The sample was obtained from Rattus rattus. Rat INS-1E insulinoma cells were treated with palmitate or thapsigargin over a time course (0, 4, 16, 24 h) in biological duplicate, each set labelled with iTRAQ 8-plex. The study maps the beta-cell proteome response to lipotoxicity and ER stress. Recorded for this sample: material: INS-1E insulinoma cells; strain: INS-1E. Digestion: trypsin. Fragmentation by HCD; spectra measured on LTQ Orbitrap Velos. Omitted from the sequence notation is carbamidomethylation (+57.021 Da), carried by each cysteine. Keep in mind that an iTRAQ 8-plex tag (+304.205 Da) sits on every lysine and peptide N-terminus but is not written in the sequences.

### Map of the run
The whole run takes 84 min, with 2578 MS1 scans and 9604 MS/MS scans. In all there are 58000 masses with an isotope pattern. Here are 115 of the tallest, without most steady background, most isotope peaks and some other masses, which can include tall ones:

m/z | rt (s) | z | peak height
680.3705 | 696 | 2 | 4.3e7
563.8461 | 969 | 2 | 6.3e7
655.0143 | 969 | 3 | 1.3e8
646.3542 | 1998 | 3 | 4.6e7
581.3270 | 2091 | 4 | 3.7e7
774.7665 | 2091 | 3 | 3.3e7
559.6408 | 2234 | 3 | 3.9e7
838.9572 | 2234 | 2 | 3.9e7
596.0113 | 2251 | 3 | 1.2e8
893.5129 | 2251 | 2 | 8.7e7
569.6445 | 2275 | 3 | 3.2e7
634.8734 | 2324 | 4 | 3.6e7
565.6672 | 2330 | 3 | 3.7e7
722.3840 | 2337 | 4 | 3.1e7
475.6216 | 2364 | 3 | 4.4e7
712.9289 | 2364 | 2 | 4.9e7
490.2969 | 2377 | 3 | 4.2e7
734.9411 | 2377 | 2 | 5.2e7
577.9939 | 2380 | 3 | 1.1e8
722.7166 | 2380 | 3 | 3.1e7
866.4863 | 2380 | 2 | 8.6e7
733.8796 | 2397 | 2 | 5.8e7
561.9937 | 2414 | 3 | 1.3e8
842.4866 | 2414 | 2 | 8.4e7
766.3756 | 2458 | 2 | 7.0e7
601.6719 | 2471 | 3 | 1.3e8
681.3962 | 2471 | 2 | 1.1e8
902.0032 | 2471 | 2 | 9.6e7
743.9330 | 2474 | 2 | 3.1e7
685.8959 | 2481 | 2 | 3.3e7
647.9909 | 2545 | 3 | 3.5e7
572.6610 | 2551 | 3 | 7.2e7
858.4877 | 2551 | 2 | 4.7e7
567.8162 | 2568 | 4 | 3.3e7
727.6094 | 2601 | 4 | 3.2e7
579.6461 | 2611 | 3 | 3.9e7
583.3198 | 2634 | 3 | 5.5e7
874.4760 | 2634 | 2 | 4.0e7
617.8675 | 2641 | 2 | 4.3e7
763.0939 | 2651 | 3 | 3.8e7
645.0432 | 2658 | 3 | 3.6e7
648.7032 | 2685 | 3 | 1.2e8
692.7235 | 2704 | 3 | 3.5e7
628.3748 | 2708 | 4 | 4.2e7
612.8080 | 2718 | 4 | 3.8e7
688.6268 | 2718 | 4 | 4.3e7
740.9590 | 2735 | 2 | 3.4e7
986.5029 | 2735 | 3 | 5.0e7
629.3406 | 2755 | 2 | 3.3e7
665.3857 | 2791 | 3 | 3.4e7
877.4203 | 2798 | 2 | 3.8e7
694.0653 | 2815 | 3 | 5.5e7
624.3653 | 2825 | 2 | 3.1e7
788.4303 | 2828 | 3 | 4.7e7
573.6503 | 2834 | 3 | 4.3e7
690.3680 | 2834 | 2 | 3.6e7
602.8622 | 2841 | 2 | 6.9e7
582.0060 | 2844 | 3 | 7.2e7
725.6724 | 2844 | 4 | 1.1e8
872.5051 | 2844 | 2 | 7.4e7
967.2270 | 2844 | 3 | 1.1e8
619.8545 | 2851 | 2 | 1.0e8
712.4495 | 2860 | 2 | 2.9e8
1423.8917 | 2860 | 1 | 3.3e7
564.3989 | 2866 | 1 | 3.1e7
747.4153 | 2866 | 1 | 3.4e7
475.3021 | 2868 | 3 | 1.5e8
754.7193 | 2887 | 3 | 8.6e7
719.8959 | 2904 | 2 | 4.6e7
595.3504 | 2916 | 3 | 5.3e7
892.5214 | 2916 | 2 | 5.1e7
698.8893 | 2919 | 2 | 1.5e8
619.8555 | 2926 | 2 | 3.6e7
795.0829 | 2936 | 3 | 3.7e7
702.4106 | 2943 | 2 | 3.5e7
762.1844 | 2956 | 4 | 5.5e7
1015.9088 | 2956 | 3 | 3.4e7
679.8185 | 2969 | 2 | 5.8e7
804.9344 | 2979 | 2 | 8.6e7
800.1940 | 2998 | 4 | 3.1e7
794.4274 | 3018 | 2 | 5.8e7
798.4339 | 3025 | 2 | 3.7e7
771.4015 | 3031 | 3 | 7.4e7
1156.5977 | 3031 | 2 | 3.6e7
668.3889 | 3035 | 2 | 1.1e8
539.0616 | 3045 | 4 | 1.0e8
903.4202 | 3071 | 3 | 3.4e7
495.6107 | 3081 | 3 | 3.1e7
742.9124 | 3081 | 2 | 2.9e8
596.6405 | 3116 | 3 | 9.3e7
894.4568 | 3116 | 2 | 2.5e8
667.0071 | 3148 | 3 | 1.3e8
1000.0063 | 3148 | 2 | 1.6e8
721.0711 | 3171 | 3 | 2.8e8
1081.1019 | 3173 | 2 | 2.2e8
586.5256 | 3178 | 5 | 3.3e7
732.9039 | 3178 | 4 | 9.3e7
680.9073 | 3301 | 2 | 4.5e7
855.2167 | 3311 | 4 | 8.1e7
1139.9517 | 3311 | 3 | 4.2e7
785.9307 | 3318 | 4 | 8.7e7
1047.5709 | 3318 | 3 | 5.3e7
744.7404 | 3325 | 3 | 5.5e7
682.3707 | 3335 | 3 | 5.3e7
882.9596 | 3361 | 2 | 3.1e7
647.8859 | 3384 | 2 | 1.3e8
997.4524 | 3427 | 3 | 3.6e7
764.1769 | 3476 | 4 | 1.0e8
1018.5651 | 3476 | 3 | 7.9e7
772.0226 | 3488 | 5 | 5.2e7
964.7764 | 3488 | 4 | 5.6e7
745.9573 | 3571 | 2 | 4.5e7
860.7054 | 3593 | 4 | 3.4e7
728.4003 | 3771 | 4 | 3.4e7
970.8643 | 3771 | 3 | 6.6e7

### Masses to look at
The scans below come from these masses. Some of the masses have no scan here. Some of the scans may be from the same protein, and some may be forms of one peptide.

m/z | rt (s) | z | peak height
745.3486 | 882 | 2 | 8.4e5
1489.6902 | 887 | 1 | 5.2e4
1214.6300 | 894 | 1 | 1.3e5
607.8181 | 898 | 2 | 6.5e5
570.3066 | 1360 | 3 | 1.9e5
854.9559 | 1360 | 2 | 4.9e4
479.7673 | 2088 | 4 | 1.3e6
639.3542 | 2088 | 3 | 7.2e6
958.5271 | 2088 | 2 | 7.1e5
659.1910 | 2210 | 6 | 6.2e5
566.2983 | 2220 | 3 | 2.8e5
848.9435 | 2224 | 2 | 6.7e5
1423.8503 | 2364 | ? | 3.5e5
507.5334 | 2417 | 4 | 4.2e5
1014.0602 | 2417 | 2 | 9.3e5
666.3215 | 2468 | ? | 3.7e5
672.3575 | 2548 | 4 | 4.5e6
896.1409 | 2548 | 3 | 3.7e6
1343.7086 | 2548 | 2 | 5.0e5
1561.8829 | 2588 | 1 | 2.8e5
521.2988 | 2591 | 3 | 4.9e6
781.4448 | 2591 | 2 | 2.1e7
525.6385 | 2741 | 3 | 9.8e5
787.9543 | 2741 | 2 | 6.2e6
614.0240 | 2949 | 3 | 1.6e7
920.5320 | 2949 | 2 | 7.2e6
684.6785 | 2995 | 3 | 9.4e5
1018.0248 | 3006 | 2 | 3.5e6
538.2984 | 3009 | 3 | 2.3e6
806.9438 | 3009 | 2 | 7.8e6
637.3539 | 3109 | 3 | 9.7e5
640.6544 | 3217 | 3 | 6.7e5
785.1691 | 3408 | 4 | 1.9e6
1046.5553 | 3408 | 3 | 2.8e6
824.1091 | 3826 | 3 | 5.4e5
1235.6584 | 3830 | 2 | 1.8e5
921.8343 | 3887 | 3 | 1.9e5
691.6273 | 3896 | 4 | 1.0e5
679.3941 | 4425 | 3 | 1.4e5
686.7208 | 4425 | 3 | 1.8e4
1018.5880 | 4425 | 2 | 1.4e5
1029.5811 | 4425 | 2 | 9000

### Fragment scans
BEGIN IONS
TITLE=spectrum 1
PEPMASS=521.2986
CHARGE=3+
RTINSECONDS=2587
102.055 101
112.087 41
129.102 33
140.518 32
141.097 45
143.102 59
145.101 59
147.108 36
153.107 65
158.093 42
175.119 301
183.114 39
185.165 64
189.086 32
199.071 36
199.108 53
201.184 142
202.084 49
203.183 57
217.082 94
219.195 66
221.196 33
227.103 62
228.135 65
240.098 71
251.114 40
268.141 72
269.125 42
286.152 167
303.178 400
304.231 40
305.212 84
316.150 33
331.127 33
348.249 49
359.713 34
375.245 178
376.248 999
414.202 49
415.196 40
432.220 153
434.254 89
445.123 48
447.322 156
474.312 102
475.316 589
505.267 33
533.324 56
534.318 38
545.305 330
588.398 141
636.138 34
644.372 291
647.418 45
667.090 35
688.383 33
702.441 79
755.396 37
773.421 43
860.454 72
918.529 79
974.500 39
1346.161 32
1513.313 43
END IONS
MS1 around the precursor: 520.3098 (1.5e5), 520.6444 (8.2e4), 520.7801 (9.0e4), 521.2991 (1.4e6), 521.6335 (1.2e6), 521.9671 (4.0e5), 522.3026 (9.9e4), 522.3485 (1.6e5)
Match: AVLNSEVLEQR
Confidence: 99%
Protein: Shootin-1 (Shtn1, A0MZ67, Rattus norvegicus)
Matched peaks: b1 (376.248), b2 (475.316), y2 (303.178), y4 (545.305), y1 (175.119), y5 (644.372), y2-NH3 (286.152), a2 (447.322), y3 (432.220), b3 (588.398), Imm-E (102.055), internal SE (217.082), cleaved tag (305.212), b6 (918.529), b4 (702.441), y7 (860.454), internal LN (228.135), y3-H2O (414.202), a1 (348.249), internal NS (202.084), y6 (773.421), y1-NH3 (158.093), Imm-R-NH3 (112.087), y3-NH3 (415.196), y8 (974.500), y6-H2O (755.396), internal SE-H2O (199.071), internal NSE (331.127), internal SEV (316.150), internal SE-CO (189.086)

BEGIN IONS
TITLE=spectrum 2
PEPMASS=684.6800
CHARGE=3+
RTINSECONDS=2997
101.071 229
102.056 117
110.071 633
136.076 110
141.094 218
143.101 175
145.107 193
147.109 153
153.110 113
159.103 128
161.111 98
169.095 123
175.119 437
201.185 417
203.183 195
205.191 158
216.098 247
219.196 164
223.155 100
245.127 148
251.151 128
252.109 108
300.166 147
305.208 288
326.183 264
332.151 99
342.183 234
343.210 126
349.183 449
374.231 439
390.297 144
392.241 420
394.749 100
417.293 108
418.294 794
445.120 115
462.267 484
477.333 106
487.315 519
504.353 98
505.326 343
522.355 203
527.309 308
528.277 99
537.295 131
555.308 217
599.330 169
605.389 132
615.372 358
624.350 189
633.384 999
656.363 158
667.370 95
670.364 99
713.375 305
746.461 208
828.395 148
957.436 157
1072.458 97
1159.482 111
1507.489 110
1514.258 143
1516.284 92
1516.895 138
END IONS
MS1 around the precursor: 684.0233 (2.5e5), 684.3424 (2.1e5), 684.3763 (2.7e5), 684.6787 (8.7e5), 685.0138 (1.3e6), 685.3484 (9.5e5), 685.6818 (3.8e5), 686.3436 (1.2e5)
Match: LSQIFSDEDNHLSSR
Confidence: 99%
Protein: Ral guanine nucleotide dissociation stimulator like 3 (Ralgdsl3, A0ABK0LCF5, Rattus norvegicus)
Matched peaks: b3 (633.384), b1 (418.294), Imm-H (110.071), b2-H2O (487.315), y4 (462.267), y3 (349.183), y1 (175.119), b3-H2O (615.372), b2 (505.326), y6 (713.375), cleaved tag (305.208), internal SQ (216.098), Imm-Q (101.071), b4 (746.461), y5 (599.330), y8 (957.436), y2-NH3 (245.127), y7 (828.395), y5++ (300.166), a1 (390.297), a3 (605.389), internal HL (251.151), Imm-E (102.056), y10 (1159.482), internal NH (252.109), a2 (477.333), internal HL-CO (223.155), y3-NH3 (332.151), y9 (1072.458)

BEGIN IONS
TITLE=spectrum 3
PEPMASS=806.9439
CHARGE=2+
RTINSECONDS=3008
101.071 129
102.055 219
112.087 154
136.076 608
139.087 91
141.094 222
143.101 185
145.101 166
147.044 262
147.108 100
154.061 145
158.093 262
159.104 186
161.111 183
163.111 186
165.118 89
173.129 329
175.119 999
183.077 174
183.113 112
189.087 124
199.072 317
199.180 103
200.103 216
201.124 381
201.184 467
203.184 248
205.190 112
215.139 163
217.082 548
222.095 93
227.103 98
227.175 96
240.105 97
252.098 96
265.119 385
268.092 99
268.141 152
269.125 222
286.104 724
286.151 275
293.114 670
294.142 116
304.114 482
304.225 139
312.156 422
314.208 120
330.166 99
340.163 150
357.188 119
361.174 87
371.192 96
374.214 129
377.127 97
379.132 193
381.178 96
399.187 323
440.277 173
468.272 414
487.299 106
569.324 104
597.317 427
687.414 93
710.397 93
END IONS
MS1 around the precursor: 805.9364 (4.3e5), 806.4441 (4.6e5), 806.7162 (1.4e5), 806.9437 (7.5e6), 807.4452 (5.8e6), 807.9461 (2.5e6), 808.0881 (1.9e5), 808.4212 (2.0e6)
Match: YEISESLLAQR
Confidence: 99%
Protein: Synaptotagmin-like protein 4 (Sytl4, Q8VHQ7, Rattus norvegicus)
Matched peaks: y1 (175.119), internal SES-H2O (286.104), Imm-Y (136.076), internal SES (304.114), b2 (597.317), internal EIS-H2O (312.156), b1 (468.272), y2-NH3 (286.151), y1-NH3 (158.093), Imm-E (102.055), a1 (440.277), Imm-R-NH3 (112.087), y3 (374.214), Imm-Q (101.071), internal SLL (314.208), y3-NH3 (357.188), y4 (487.299), a2 (569.324), internal EIS (330.166), y6 (687.414), b3 (710.397)

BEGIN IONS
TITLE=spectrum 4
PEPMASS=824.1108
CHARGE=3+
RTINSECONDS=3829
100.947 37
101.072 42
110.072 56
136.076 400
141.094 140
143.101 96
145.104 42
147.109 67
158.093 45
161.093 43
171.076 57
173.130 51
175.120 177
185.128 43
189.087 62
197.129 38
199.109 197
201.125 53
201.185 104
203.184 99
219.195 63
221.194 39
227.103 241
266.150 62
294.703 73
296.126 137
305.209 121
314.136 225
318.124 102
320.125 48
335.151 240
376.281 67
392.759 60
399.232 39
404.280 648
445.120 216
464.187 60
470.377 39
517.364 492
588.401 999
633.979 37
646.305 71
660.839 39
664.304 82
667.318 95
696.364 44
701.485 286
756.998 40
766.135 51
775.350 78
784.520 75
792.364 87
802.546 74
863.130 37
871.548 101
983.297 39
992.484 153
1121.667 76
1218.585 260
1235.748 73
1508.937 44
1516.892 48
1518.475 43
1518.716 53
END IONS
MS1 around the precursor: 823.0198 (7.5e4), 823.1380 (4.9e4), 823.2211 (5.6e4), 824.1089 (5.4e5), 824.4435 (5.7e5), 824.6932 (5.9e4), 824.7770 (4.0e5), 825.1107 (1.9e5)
Match: VLAITSYSIPESIQSLECR
Confidence: 99%
Protein: CMP-N-acetylneuraminate-beta-galactosamide-alpha-2,3-sialyltransferase 4 (St3gal4, P61131, Rattus norvegicus)
Matched peaks: b3 (588.401), b1 (404.280), b2 (517.364), Imm-Y (136.076), b4 (701.485), y10 (1218.585), internal PE (227.103), y2 (335.151), internal PES (314.136), internal PE-CO (199.109), y1 (175.120), y8 (992.484), internal PES-H2O (296.126), cleaved tag (305.209), y2-NH3 (318.124), b6-H2O (871.548), y6 (792.364), y5 (664.304), y6-NH3 (775.350), b8-H2O (1121.667), b5-H2O (784.520), b5 (802.546), y5-H2O (646.305), a1 (376.281), internal TS (189.087), y3 (464.187), internal TS-H2O (171.076), internal SI (201.125), internal SI-CO (173.130), y1-NH3 (158.093), internal TS-CO (161.093), internal LA (185.128), Imm-Q (101.072)

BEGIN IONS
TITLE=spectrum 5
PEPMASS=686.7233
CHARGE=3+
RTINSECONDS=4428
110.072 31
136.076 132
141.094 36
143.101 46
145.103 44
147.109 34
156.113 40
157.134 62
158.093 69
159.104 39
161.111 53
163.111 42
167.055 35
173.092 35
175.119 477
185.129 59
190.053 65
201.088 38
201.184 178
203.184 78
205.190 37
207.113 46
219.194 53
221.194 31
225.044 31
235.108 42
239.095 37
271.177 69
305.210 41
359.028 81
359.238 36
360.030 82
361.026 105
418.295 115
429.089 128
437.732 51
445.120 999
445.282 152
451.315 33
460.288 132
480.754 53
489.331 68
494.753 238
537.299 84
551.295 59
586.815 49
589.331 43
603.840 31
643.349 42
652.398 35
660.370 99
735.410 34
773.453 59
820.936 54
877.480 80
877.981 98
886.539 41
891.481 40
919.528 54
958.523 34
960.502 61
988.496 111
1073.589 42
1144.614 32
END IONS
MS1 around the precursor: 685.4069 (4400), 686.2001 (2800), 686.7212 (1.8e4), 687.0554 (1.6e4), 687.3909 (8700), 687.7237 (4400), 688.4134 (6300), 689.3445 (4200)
Match: LAYAENIALLAETALR with a sodium ion in place of a proton (+21.982 Da); the site is not settled
Confidence: 90%
Protein: Phosphoinositide 3-kinase regulatory subunit 4 (Pik3r4, P0C0R5, Rattus norvegicus)
Matched peaks: y1 (175.119), Imm-Y (136.076), y4 (460.288), b1 (418.295), b6 (988.496), y6 (660.370), y2-NH3 (271.177), y1-NH3 (158.093), b2 (489.331), a6 (960.502), y7 (773.453), y15++ (820.936), y5 (589.331), cleaved tag (305.210), y8 (886.539), y3 (359.238), b3 (652.398)

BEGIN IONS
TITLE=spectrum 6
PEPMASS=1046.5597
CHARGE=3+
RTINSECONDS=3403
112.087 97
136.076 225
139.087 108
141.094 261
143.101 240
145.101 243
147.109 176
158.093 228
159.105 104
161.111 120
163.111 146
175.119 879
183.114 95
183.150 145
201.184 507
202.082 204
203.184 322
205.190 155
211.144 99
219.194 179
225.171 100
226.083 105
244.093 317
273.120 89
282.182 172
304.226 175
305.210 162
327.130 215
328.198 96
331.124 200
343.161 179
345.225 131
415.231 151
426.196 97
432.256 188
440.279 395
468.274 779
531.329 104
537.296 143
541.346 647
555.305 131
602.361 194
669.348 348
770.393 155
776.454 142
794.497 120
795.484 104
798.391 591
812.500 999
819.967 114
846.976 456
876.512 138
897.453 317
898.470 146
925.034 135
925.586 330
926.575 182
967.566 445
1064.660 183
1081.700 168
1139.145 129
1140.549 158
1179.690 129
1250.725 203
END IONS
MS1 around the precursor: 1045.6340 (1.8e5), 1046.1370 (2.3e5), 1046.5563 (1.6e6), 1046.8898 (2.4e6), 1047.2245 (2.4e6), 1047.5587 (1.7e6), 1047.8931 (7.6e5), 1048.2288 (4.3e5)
Match: YSNEVQDM[+15.9949]VLSNAVADRIPIAVSGIR
Confidence: 99%
Protein: Stalled ribosome sensor GCN1 (Gcn1, F1LRI5, Rattus norvegicus)
Matched peaks: y8 (812.500), y1 (175.119), b1 (468.274), y10++ (541.346), b4 (798.391), a1 (440.279), b3 (669.348), y9 (925.586), internal NE (244.093), b5 (897.453), y1-NH3 (158.093), Imm-Y (136.076), internal SN (202.082), y12-NH3 (1250.725), internal SNE (331.124), y6 (602.361), y4 (432.256), y10-NH3 (1064.660), y9 isotope (926.575), internal NEV (343.161), internal PIA (282.182), y10 (1081.700), cleaved tag (305.210), b7 (1140.549), a4 (770.393), y4-NH3 (415.231), b5 isotope (898.470), internal IP-CO (183.150), b2-H2O (537.296), y15++ (776.454), y17++ (876.512), b2 (555.305), y3 (345.225), y11-NH3 (1179.690), y8-H2O (794.497), y16++ (819.967), internal NE-H2O (226.083), y5 (531.329), y8-NH3 (795.484), internal IP (211.144), Imm-R-NH3 (112.087), y3-NH3 (328.198), internal SNA (273.120)

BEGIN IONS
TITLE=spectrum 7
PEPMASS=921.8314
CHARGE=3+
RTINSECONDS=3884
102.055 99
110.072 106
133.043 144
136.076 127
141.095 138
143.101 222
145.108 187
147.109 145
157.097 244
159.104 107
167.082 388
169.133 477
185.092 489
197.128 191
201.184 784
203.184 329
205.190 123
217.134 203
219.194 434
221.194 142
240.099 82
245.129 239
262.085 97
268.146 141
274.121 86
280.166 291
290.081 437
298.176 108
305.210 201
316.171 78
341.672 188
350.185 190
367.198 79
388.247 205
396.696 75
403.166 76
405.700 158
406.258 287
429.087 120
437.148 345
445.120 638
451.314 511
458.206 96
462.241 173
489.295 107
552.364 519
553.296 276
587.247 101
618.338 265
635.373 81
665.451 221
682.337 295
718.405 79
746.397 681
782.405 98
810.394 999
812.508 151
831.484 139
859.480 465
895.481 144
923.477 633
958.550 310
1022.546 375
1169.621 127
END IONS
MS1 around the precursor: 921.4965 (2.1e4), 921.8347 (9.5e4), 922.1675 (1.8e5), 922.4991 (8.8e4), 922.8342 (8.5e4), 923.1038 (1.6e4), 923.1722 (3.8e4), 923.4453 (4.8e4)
Match: TM[+15.9949]EQIVFPVPSICEFLTK
Confidence: 99%
Protein: Inositol 1,4,5-trisphosphate-gated calcium channel ITPR1 (Itpr1, P29994, Rattus norvegicus)
Matched peaks: b4 (810.394), b4-CH4SO (746.397), b5 (923.477), y2 (552.364), y1 (451.314), b5-CH4SO (859.480), b6 (1022.546), internal CEF (437.148), b6-CH4SO (958.550), b3 (682.337), internal PSI-H2O (280.166), b1 (406.258), b2 (553.296), b3-CH4SO (618.338), y3 (665.451), cleaved tag (305.210), y4 (812.508), a5 (895.481), Imm-C(cam) (133.043), b7 (1169.621), internal PSI (298.176), b2-CH4SO (489.295), internal PSICE (587.247), Imm-E (102.055), a4 (782.405), internal PSIC (458.206), internal ICE (403.166)

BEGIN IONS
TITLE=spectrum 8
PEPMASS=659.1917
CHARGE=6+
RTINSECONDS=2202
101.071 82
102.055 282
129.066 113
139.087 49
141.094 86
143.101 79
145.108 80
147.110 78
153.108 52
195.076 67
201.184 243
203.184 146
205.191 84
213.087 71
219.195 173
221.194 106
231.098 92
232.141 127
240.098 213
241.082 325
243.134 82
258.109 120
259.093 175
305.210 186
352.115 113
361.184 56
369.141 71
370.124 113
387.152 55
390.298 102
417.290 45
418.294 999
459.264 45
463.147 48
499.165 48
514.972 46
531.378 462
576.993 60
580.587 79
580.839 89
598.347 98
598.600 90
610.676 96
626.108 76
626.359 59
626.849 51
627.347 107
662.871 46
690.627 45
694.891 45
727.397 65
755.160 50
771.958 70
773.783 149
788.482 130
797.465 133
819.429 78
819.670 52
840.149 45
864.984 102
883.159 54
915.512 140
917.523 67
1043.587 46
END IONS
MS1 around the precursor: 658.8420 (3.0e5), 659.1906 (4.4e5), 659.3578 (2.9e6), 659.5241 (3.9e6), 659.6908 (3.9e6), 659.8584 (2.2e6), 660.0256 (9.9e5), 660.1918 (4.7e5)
Match: unassigned

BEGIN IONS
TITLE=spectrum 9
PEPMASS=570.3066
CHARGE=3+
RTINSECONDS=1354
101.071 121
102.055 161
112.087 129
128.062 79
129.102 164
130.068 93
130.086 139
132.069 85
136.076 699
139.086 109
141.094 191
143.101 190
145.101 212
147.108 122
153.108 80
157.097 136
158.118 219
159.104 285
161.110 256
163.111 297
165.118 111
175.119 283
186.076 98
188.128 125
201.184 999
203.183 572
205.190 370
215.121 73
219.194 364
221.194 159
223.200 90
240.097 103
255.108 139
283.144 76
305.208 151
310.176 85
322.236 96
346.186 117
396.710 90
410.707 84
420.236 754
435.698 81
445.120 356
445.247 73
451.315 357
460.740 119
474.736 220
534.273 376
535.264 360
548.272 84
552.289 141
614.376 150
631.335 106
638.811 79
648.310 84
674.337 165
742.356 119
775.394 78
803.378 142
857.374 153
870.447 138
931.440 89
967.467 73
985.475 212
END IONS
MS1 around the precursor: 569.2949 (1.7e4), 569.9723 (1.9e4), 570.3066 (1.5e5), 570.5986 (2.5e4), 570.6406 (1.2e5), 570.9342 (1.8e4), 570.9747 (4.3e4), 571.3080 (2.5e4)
Match: DDREQFYK
Confidence: 99%
Protein: Ubiquitin-conjugating enzyme E2G 2 (Ube2g2, B2RYD0, Rattus norvegicus)
Matched peaks: b1 (420.236), Imm-Y (136.076), b2 (535.264), y1 (451.315), b5++ (474.736), b3-NH3 (674.337), Imm-E (102.055), cleaved tag (305.208), y2 (614.376), b4-NH3 (803.378), Imm-R-NH3 (112.087), Imm-Q (101.071), b3++ (346.186), b5-NH3 (931.440), b4++ (410.707), b6++ (548.272)

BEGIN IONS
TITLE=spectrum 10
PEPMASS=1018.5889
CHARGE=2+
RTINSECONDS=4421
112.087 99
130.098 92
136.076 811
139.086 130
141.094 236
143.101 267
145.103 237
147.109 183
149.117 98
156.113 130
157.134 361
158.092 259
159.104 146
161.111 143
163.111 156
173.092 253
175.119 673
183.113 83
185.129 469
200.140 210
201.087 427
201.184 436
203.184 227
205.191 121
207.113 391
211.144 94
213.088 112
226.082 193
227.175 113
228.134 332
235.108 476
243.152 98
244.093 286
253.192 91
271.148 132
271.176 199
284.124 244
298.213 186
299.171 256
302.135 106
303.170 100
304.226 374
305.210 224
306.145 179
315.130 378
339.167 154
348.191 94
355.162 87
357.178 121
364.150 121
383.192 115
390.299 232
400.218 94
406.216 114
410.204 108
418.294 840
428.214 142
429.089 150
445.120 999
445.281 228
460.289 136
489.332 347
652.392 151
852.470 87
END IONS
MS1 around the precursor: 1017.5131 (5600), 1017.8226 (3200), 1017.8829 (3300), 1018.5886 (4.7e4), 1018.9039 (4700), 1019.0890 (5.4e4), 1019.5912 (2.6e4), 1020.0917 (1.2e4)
Relative to scan 5, this peptide measures about 21.98 Da lighter. Shared peaks include that scan's b1, b2, b3, y1 and y4.
Match: LAYAENIALLAETALR
Confidence: 90%
Protein: Phosphoinositide 3-kinase regulatory subunit 4 (Pik3r4, P0C0R5, Rattus norvegicus)
Matched peaks: b1 (418.294), Imm-Y (136.076), y1 (175.119), internal AEN (315.130), b2 (489.332), y1-NH3 (158.092), internal NIA (299.171), internal AET-H2O (284.124), a1 (390.299), cleaved tag (305.210), y2-NH3 (271.176), internal IAL (298.213), internal AYA (306.145), internal ENI-H2O (339.167), b3 (652.392), internal AENI (428.214), y4 (460.289), internal YAE (364.150), internal ENI (357.178), internal AET (302.135), Imm-R-NH3 (112.087), b5 (852.470)

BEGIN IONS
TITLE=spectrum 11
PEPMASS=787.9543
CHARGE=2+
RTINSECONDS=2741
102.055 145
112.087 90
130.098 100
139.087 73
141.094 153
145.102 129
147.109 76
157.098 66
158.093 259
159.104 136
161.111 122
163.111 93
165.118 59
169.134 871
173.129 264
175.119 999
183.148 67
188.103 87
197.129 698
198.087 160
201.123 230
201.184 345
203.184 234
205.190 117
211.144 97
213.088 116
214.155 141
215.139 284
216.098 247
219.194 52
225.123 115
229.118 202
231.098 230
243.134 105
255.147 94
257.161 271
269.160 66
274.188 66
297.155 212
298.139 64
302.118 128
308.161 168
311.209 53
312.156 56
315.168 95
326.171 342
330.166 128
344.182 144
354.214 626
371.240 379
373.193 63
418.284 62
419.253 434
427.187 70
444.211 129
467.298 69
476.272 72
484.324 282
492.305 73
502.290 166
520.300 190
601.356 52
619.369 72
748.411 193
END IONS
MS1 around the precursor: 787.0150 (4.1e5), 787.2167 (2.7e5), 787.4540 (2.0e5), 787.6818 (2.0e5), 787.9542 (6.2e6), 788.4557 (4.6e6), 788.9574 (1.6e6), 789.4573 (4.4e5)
Match: NTVEITELPVR
Confidence: 99%
Protein: DNA topoisomerase 2 (Top2b, A0A8I5Y7L4, Rattus norvegicus)
Matched peaks: y1 (175.119), y3-NH3 (354.214), b1 (419.253), y3 (371.240), internal EIT-H2O (326.171), y4 (484.324), y2-NH3 (257.161), y1-NH3 (158.093), b4 (748.411), b2 (520.300), b2-H2O (502.290), Imm-E (102.055), internal EIT (344.182), internal TVE (330.166), Imm-R-NH3 (112.087), a2 (492.305), b3 (619.369), y4-NH3 (467.298), y2 (274.188), internal TVE-H2O (312.156), b3-H2O (601.356)

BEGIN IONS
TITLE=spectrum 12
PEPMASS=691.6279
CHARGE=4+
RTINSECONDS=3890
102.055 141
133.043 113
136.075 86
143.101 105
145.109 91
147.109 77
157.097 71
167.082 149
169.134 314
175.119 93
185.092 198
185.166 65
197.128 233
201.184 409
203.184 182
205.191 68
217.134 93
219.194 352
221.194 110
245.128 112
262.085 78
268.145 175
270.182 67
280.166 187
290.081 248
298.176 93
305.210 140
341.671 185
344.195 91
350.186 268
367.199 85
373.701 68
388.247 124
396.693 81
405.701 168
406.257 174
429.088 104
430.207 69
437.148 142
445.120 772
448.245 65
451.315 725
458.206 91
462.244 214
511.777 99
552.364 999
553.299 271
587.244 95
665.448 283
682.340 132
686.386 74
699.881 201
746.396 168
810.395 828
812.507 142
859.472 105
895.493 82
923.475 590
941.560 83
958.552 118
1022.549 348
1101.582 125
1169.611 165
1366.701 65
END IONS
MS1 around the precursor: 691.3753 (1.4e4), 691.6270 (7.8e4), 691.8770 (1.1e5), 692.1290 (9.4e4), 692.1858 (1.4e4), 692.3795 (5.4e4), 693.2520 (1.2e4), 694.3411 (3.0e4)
Same neutral mass as scan 7, at another charge and at about the same time. The peaks in common include scan 7's b4, b5, b6, b7, y1, y2, y3 and y4.
Match: TM[+15.9949]EQIVFPVPSICEFLTK
Confidence: 99%
Protein: Inositol 1,4,5-trisphosphate-gated calcium channel ITPR1 (Itpr1, P29994, Rattus norvegicus)
Matched peaks: y2 (552.364), b4 (810.395), y1 (451.315), b5 (923.475), b6 (1022.549), internal PV-CO (169.134), y3 (665.448), b2 (553.299), internal CE (290.081), internal PV (197.128), y9++ (699.881), internal PS (185.092), internal PSI-H2O (280.166), b1 (406.257), b4-CH4SO (746.396), b7 (1169.611), internal PS-H2O (167.082), y4 (812.507), internal CEF (437.148), Imm-E (102.055), cleaved tag (305.210), b3 (682.340), y6 (1101.582), b6-CH4SO (958.552), Imm-C(cam) (133.043), internal FP (245.128), b5-CH4SO (859.472), internal PSICE (587.244), internal FP-CO (217.134), internal PSI (298.176), internal VFP (344.195), internal PSIC (458.206), y5 (941.560), a5 (895.493), internal CE-CO (262.085), internal PS-CO (157.097)

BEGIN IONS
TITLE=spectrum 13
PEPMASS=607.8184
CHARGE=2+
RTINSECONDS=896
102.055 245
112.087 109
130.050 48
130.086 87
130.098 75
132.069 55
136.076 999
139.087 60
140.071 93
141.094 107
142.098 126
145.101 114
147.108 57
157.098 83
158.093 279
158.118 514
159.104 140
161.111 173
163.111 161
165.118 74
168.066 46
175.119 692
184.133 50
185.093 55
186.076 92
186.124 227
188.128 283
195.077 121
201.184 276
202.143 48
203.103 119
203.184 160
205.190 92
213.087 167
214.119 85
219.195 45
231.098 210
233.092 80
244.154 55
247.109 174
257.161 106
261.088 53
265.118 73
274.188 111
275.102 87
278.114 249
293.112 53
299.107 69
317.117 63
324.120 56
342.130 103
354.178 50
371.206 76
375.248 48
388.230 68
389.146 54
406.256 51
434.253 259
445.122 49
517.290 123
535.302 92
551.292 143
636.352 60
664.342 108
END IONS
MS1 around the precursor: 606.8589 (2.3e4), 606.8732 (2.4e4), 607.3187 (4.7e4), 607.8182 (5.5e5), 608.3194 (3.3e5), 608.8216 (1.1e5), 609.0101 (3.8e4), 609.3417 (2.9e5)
Match: ETEYNVR
Confidence: 99%
Protein: Arginase-1 (Arg1, P07824, Rattus norvegicus)
Matched peaks: Imm-Y (136.076), y1 (175.119), y1-NH3 (158.093), b1 (434.253), Imm-E (102.055), y4 (551.292), b2-H2O (517.290), y2 (274.188), Imm-R-NH3 (112.087), b3 (664.342), y2-NH3 (257.161), b2 (535.302), y3-NH3 (371.206), y3 (388.230), a3 (636.352), a1 (406.256)

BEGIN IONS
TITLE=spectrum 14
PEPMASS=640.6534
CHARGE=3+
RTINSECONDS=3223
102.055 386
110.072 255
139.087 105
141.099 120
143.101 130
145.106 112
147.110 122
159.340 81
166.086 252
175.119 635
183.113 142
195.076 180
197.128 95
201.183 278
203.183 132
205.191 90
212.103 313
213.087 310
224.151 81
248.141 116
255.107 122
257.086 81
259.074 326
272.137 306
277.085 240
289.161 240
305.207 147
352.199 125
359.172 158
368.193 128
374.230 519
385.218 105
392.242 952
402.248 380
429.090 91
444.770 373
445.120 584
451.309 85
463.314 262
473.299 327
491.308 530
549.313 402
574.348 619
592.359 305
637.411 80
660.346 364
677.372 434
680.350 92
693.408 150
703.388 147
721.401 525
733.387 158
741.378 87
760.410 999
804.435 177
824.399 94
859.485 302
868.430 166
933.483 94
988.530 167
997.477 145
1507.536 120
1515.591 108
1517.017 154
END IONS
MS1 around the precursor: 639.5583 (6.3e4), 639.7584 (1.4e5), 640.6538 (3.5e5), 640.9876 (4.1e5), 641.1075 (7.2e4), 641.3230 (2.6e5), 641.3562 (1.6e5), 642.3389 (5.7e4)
Match: SVTEM[+15.9949]EVM[+15.9949]QFLNR
Confidence: 99%
Protein: Telomerase protein component 1 (Tep1, O08653, Rattus norvegicus)
Matched peaks: y6-CH4SO (760.410), b1 (392.242), y1 (175.119), b3-H2O (574.348), b2 (491.308), b4 (721.401), y5 (677.372), y4 (549.313), Imm-E (102.055), y3 (402.248), y5-NH3 (660.346), b2-H2O (473.299), internal EM[+15.9949]-H2O (259.074), y2-NH3 (272.137), b3 (592.359), y7-CH4SO (859.485), a2 (463.314), internal EM[+15.9949] (277.085), y2 (289.161), b5-CH4SO (804.435), y8-CH4SO (988.530), b5 (868.430), a4 (693.408), cleaved tag (305.207), b4-H2O (703.388), b6 (997.477), y3-NH3 (385.218), b6-CH4SO (933.483), y6 (824.399)

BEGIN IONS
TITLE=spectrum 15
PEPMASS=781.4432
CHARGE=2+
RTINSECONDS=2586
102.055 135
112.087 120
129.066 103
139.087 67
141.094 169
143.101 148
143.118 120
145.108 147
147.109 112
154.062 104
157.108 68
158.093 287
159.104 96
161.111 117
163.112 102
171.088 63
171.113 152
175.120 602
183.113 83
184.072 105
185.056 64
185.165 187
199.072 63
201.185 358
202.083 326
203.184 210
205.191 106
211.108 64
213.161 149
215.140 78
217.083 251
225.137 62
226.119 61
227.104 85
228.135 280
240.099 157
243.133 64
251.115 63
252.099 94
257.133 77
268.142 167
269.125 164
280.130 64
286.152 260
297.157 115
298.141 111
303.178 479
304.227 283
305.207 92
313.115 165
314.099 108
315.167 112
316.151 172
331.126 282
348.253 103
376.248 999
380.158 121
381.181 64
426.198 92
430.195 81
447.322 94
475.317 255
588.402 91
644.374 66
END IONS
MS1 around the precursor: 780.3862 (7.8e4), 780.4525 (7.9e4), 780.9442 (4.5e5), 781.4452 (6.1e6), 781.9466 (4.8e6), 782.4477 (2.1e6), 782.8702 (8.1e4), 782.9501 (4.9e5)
The same neutral mass as scan 1, at another charge and at about the same time. Recurring here: that scan's b1, b2, b3, y1, y2 and y5.
Match: AVLNSEVLEQR
Confidence: 99%
Protein: Shootin-1 (Shtn1, A0MZ67, Rattus norvegicus)
Matched peaks: b1 (376.248), y1 (175.120), y2 (303.178), y1-NH3 (158.093), internal NSE (331.126), y2-NH3 (286.152), b2 (475.317), internal SEV (316.151), internal NSE-H2O (313.115), Imm-E (102.055), Imm-R-NH3 (112.087), internal LNS-H2O (297.157), internal LNS (315.167), internal SEV-H2O (298.141), a1 (348.253), a2 (447.322), cleaved tag (305.207), b3 (588.402), internal NSEV (430.195), y1-H2O (157.108), y5 (644.374)

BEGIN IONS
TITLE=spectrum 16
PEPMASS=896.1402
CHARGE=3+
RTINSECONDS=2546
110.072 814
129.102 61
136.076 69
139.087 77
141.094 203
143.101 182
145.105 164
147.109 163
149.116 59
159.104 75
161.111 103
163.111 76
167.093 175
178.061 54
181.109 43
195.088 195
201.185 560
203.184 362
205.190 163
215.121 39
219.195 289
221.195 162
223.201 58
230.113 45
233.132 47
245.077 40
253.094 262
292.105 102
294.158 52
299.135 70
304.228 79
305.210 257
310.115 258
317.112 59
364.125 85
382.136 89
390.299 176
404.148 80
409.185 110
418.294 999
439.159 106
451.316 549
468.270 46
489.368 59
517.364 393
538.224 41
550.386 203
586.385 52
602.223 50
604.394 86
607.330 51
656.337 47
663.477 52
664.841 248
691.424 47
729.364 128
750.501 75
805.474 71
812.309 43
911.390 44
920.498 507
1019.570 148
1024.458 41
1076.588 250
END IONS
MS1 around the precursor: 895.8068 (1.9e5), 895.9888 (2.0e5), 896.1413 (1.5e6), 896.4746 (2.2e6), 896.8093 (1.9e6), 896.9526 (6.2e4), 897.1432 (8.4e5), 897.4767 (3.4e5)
Match: IVSSNDVGHDEYSTQSLVK
Confidence: 99%
Protein: Spectrin beta chain (Sptbn1, A6JQC5, Rattus norvegicus)
Matched peaks: b1 (418.294), Imm-H (110.072), y1 (451.316), b6 (920.498), b2 (517.364), internal HD (253.094), internal GHD (310.115), cleaved tag (305.210), b8 (1076.588), b10++ (664.841), y2 (550.386), internal GH (195.088), a1 (390.299), internal GH-CO (167.093), b7 (1019.570), b11++ (729.364), internal DVGH (409.185), internal GHDE (439.159), internal HDE (382.136), b3 (604.394), internal HDE-H2O (364.125), y4 (750.501), b5 (805.474), Imm-Y (136.076), internal SND (317.112), a2 (489.368), internal VGH (294.158), y3 (663.477), b3-H2O (586.385), b9++ (607.330), b10-NH3++ (656.337), b4 (691.424), internal TQ (230.113), internal DE (245.077)

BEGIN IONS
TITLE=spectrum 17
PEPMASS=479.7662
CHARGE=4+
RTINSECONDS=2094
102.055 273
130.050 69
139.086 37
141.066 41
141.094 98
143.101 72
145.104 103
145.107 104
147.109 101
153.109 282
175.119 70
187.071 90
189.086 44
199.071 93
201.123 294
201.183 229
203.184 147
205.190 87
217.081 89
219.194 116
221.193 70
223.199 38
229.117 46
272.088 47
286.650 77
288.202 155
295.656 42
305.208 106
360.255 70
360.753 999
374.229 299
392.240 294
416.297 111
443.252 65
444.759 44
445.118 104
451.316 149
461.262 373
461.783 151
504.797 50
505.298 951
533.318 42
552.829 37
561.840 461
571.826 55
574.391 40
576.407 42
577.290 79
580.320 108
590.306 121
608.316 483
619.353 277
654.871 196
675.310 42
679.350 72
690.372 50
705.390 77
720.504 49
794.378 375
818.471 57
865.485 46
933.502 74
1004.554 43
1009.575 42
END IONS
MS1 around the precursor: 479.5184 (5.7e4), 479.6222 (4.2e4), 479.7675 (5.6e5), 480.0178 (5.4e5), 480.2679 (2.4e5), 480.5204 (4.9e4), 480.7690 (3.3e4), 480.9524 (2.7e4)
Match: SSEADISSDLRK
Confidence: 99%
Protein: Histone PARylation factor 1 (Hpf1, A0A8I6AFC5, Rattus norvegicus)
Matched peaks: y3++ (360.753), y6++ (505.298), b3 (608.316), y7++ (561.840), b5 (794.378), b2-H2O (461.262), b1 (392.240), internal IS (201.123), y8++ (619.353), Imm-E (102.055), y9++ (654.871), y5++ (461.783), y1 (451.316), b3-H2O (590.306), a3 (580.320), cleaved tag (305.208), internal SE-H2O (199.071), internal AD (187.071), internal SE (217.081), b4 (679.350), y3 (720.504), internal DI (229.117), internal SE-CO (189.086), y6 (1009.575), y7-H2O++ (552.829)

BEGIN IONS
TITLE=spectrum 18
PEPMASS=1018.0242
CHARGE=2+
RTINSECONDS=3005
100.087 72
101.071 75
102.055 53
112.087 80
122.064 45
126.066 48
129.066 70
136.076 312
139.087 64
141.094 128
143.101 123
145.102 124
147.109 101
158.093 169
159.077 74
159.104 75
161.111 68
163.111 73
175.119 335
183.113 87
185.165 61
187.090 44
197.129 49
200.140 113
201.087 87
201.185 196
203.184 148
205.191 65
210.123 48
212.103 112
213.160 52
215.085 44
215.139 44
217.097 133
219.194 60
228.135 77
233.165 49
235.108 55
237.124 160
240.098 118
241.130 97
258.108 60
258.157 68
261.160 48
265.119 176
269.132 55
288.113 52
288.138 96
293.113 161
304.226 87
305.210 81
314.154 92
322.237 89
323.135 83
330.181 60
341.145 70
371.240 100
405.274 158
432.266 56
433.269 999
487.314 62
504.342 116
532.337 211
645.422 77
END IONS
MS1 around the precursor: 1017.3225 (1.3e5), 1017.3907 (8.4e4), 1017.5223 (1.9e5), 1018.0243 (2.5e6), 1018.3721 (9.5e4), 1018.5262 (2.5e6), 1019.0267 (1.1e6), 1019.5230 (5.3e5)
Match: QVIFSAEQTYELM[+15.9949]R
Confidence: 90%
Protein: Nuclear pore complex protein Nup85 (Nup85, Q4QQS8, Rattus norvegicus)
Matched peaks: b1 (433.269), y1 (175.119), Imm-Y (136.076), b2 (532.337), y1-NH3 (158.093), a1 (405.274), a2 (504.342), y3-CH4SO (371.240), cleaved tag (305.210), Imm-R-NH3 (112.087), b3 (645.422), Imm-Q (101.071), y2-CH4SO (258.157), Imm-E (102.055)

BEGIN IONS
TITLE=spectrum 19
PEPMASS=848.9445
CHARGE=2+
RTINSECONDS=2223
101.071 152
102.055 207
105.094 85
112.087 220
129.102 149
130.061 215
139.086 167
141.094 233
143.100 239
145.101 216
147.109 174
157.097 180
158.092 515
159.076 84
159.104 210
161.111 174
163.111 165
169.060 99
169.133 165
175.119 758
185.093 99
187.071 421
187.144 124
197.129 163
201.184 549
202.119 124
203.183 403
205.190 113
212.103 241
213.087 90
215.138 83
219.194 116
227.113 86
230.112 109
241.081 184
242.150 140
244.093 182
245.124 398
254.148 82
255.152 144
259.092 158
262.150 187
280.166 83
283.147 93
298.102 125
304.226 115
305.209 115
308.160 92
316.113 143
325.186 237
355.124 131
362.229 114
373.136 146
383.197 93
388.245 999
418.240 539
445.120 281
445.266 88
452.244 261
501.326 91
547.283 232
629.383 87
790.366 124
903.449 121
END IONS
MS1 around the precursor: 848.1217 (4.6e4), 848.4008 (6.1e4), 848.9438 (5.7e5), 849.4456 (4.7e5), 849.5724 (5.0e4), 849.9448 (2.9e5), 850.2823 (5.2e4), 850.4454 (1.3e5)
Match: M[+15.9949]LQTLGGEEGVSR
Confidence: 99%
Protein: General transcription factor 3C polypeptide 5 (Gtf3c5, A1L1K6, Rattus norvegicus)
Matched peaks: y1 (175.119), y4 (418.240), y1-NH3 (158.092), y2-NH3 (245.124), b1 (452.244), y5 (547.283), Imm-R-NH3 (112.087), Imm-E (102.055), y2 (262.150), internal GGE (244.093), Imm-Q (101.071), internal GGEE (373.136), internal GEE (316.113), internal GEE-H2O (298.102), y8 (790.366), y9 (903.449), cleaved tag (305.209), b2-CH4SO (501.326), b3-CH4SO (629.383)

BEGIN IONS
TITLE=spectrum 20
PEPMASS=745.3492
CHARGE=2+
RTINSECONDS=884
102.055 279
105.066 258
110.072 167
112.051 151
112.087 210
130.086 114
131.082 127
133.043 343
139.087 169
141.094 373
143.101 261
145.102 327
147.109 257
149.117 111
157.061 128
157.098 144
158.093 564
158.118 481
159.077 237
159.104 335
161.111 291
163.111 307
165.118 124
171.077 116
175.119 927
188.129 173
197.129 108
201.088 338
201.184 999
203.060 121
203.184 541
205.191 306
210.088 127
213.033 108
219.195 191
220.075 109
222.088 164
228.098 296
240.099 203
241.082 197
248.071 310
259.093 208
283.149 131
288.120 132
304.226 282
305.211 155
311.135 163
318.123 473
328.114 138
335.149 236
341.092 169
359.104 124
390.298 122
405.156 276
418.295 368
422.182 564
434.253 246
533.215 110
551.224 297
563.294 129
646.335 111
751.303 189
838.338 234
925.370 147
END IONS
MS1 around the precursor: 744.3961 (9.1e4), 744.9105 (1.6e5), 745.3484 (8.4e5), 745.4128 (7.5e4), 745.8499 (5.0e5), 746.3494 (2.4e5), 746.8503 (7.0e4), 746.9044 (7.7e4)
Match: LM[+15.9949]SSAEESCR
Confidence: 99%
Protein: Integrator complex subunit 1 (Ints1, F1M8D7, Rattus norvegicus)
Matched peaks: y1 (175.119), y1-NH3 (158.093), y3 (422.182), y2-NH3 (318.123), b1 (418.295), Imm-C(cam) (133.043), y4 (551.224), Imm-E (102.055), y3-NH3 (405.156), y2 (335.149), y7 (838.338), Imm-R-NH3 (112.087), y6 (751.303), cleaved tag (305.211), y8 (925.370), internal SAE (288.120), a1 (390.298), y4-H2O (533.215)

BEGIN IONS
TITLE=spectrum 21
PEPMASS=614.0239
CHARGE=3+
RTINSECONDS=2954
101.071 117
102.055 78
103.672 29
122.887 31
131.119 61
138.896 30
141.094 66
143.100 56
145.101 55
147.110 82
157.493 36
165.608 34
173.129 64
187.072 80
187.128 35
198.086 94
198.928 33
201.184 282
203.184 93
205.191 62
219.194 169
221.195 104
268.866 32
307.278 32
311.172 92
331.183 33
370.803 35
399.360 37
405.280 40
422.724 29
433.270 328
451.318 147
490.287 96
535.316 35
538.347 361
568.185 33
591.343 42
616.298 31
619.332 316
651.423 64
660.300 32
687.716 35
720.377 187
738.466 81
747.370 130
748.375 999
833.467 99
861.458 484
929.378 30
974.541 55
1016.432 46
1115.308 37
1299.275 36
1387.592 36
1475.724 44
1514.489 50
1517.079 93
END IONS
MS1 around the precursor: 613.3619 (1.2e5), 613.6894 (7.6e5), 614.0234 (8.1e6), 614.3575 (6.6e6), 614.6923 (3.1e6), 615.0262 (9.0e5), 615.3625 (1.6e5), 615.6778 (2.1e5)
Match: QGEELLQSLSK
Confidence: 99%
Protein: Stalled ribosome sensor GCN1 (Gcn1, F1LRI5, Rattus norvegicus)
Matched peaks: b4 (748.375), b5 (861.458), y2 (538.347), b1 (433.270), b3 (619.332), a4 (720.377), y1 (451.318), Imm-Q (101.071), a5 (833.467), b2 (490.287), y4 (738.466), internal GE (187.072), Imm-E (102.055), b6 (974.541), a3 (591.343)

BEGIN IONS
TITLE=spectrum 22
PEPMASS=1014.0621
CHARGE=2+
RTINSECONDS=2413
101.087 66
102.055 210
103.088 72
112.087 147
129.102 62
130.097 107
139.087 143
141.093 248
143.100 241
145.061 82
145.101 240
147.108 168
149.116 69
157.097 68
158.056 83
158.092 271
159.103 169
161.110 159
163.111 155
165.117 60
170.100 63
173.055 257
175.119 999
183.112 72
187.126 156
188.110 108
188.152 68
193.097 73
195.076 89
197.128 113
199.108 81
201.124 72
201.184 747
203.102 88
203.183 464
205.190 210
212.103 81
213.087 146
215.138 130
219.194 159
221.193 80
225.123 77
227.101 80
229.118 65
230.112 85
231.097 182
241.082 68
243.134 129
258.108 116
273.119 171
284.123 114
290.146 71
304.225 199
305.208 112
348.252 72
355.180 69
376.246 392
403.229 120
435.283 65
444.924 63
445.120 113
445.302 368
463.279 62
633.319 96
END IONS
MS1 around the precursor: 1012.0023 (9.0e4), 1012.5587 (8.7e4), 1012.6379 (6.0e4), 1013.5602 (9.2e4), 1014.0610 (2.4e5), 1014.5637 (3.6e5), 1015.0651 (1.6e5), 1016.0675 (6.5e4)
Match: ASKQELETELDR
Confidence: 99%
Protein: Golgin subfamily A member 5 (Golga5, Q3ZU82, Rattus norvegicus)
Matched peaks: y1 (175.119), b1 (376.246), y1-NH3 (158.092), Imm-E (102.055), y2-NH3 (273.119), Imm-R-NH3 (112.087), y3 (403.229), cleaved tag (305.208), y5 (633.319), a1 (348.252), y2 (290.146), a2 (435.283), b2 (463.279)

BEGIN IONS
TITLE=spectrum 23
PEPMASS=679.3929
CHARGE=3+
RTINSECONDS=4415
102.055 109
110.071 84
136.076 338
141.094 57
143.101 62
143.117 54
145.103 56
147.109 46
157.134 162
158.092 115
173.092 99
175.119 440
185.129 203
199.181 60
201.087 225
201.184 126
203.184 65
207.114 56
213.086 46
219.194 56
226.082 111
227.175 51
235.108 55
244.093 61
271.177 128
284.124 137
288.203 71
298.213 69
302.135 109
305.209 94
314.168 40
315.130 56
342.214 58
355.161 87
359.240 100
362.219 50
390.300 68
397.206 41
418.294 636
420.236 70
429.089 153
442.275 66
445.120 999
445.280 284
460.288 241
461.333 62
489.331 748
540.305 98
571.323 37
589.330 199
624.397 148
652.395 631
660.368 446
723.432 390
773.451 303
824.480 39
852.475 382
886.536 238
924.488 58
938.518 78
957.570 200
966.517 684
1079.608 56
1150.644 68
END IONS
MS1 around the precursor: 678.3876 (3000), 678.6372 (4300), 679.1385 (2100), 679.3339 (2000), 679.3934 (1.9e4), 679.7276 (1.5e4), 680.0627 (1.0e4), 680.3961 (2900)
The same neutral mass as scan 10, at another charge and at about the same time. The peaks in common include scan 10's b1, b2, b3, b5, y1 and y4.
Match: LAYAENIALLAETALR
Confidence: 99%
Protein: Phosphoinositide 3-kinase regulatory subunit 4 (Pik3r4, P0C0R5, Rattus norvegicus)
Matched peaks: b2 (489.331), b6 (966.517), b1 (418.294), b3 (652.395), y6 (660.368), y1 (175.119), b4 (723.432), b5 (852.475), Imm-Y (136.076), y7 (773.451), y4 (460.288), y8 (886.536), internal AE (201.087), internal IA (185.129), y9 (957.570), y5 (589.330), internal IA-CO (157.134), a3 (624.397), internal AET-H2O (284.124), y2-NH3 (271.177), y1-NH3 (158.092), internal EN-H2O (226.082), internal AET (302.135), Imm-E (102.055), y3 (359.240), internal TA (173.092), y15+++ (540.305), cleaved tag (305.209), a6 (938.518), y2 (288.203), internal IAL (298.213), a1 (390.300), b8 (1150.644), y4-H2O (442.275), a2 (461.333), internal EN (244.093), internal LL-CO (199.181), y3-NH3 (342.214), internal AY-CO (207.114), b7 (1079.608), internal AEN (315.130), internal AY (235.108), internal LL (227.175), internal LAE (314.168), a5 (824.480), y5-H2O (571.323)

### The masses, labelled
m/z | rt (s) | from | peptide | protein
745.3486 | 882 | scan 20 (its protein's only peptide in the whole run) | LM[+15.9949]SSAEESCR | Ints1 (rests on one peptide)
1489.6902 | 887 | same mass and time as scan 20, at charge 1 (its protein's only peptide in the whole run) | LM[+15.9949]SSAEESCR | Ints1 (rests on one peptide)
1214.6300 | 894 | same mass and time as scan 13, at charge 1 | ETEYNVR | Arg1
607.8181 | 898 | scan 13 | ETEYNVR | Arg1
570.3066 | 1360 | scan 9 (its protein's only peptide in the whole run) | DDREQFYK | Ube2g2 (rests on one peptide)
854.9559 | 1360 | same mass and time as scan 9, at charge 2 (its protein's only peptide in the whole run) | DDREQFYK | Ube2g2 (rests on one peptide)
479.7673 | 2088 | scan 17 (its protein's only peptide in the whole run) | SSEADISSDLRK | Hpf1 (rests on one peptide)
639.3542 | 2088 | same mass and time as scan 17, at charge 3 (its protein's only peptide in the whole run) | SSEADISSDLRK | Hpf1 (rests on one peptide)
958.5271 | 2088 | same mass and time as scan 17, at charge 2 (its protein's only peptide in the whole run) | SSEADISSDLRK | Hpf1 (rests on one peptide)
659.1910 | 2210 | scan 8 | unlabelled | -
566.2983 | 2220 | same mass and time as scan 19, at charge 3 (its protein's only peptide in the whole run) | M[+15.9949]LQTLGGEEGVSR | Gtf3c5 (rests on one peptide)
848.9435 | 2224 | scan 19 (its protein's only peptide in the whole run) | M[+15.9949]LQTLGGEEGVSR | Gtf3c5 (rests on one peptide)
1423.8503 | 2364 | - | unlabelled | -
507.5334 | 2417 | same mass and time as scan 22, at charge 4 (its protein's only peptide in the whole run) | ASKQELETELDR | Golga5 (rests on one peptide)
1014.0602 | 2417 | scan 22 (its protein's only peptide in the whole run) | ASKQELETELDR | Golga5 (rests on one peptide)
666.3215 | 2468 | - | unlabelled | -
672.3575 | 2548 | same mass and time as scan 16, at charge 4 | IVSSNDVGHDEYSTQSLVK | Sptbn1
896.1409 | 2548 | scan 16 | IVSSNDVGHDEYSTQSLVK | Sptbn1
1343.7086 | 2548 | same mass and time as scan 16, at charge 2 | IVSSNDVGHDEYSTQSLVK | Sptbn1
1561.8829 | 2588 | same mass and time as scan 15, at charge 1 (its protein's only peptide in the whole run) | AVLNSEVLEQR | Shtn1 (rests on one peptide)
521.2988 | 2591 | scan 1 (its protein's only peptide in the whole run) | AVLNSEVLEQR | Shtn1 (rests on one peptide)
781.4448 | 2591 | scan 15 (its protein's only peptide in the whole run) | AVLNSEVLEQR | Shtn1 (rests on one peptide)
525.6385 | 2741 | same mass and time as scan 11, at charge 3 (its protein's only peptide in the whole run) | NTVEITELPVR | Top2b (rests on one peptide)
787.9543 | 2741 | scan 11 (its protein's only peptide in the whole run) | NTVEITELPVR | Top2b (rests on one peptide)
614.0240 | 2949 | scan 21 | QGEELLQSLSK | Gcn1
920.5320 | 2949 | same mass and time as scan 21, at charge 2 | QGEELLQSLSK | Gcn1
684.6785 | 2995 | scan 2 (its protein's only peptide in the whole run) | LSQIFSDEDNHLSSR | Ralgdsl3 (rests on one peptide)
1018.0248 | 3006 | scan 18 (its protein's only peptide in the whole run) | QVIFSAEQTYELM[+15.9949]R | Nup85 (rests on one peptide)
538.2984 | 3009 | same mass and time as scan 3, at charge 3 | YEISESLLAQR | Sytl4
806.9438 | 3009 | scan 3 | YEISESLLAQR | Sytl4
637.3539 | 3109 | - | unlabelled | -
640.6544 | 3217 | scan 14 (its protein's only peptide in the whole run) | SVTEM[+15.9949]EVM[+15.9949]QFLNR | Tep1 (rests on one peptide)
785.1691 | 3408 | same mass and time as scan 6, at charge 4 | YSNEVQDM[+15.9949]VLSNAVADRIPIAVSGIR | Gcn1
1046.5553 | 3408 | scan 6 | YSNEVQDM[+15.9949]VLSNAVADRIPIAVSGIR | Gcn1
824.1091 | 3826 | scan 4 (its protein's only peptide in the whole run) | VLAITSYSIPESIQSLECR | St3gal4 (rests on one peptide)
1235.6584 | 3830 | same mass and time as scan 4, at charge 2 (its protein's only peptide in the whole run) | VLAITSYSIPESIQSLECR | St3gal4 (rests on one peptide)
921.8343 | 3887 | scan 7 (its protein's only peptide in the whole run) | TM[+15.9949]EQIVFPVPSICEFLTK | Itpr1 (rests on one peptide)
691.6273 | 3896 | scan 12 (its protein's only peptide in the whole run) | TM[+15.9949]EQIVFPVPSICEFLTK | Itpr1 (rests on one peptide)
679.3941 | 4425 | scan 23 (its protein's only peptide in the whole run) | LAYAENIALLAETALR | Pik3r4 (rests on one peptide)
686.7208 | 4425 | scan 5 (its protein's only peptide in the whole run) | LAYAENIALLAETALR + a sodium ion in place of a proton (+21.982 Da) (site open) | Pik3r4 (rests on one peptide)
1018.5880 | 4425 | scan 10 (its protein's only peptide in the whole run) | LAYAENIALLAETALR | Pik3r4 (rests on one peptide)
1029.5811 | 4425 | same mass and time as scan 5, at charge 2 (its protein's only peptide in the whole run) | LAYAENIALLAETALR plus a sodium ion in place of a proton (+21.982 Da), site not determined | Pik3r4 (rests on one peptide)

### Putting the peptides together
- Scans 6 and 21: 2 peptides of Stalled ribosome sensor GCN1 (Gcn1, F1LRI5, Rattus norvegicus). These scans cover residues 2505-2530 and 2624-2634 of its 2671 residues.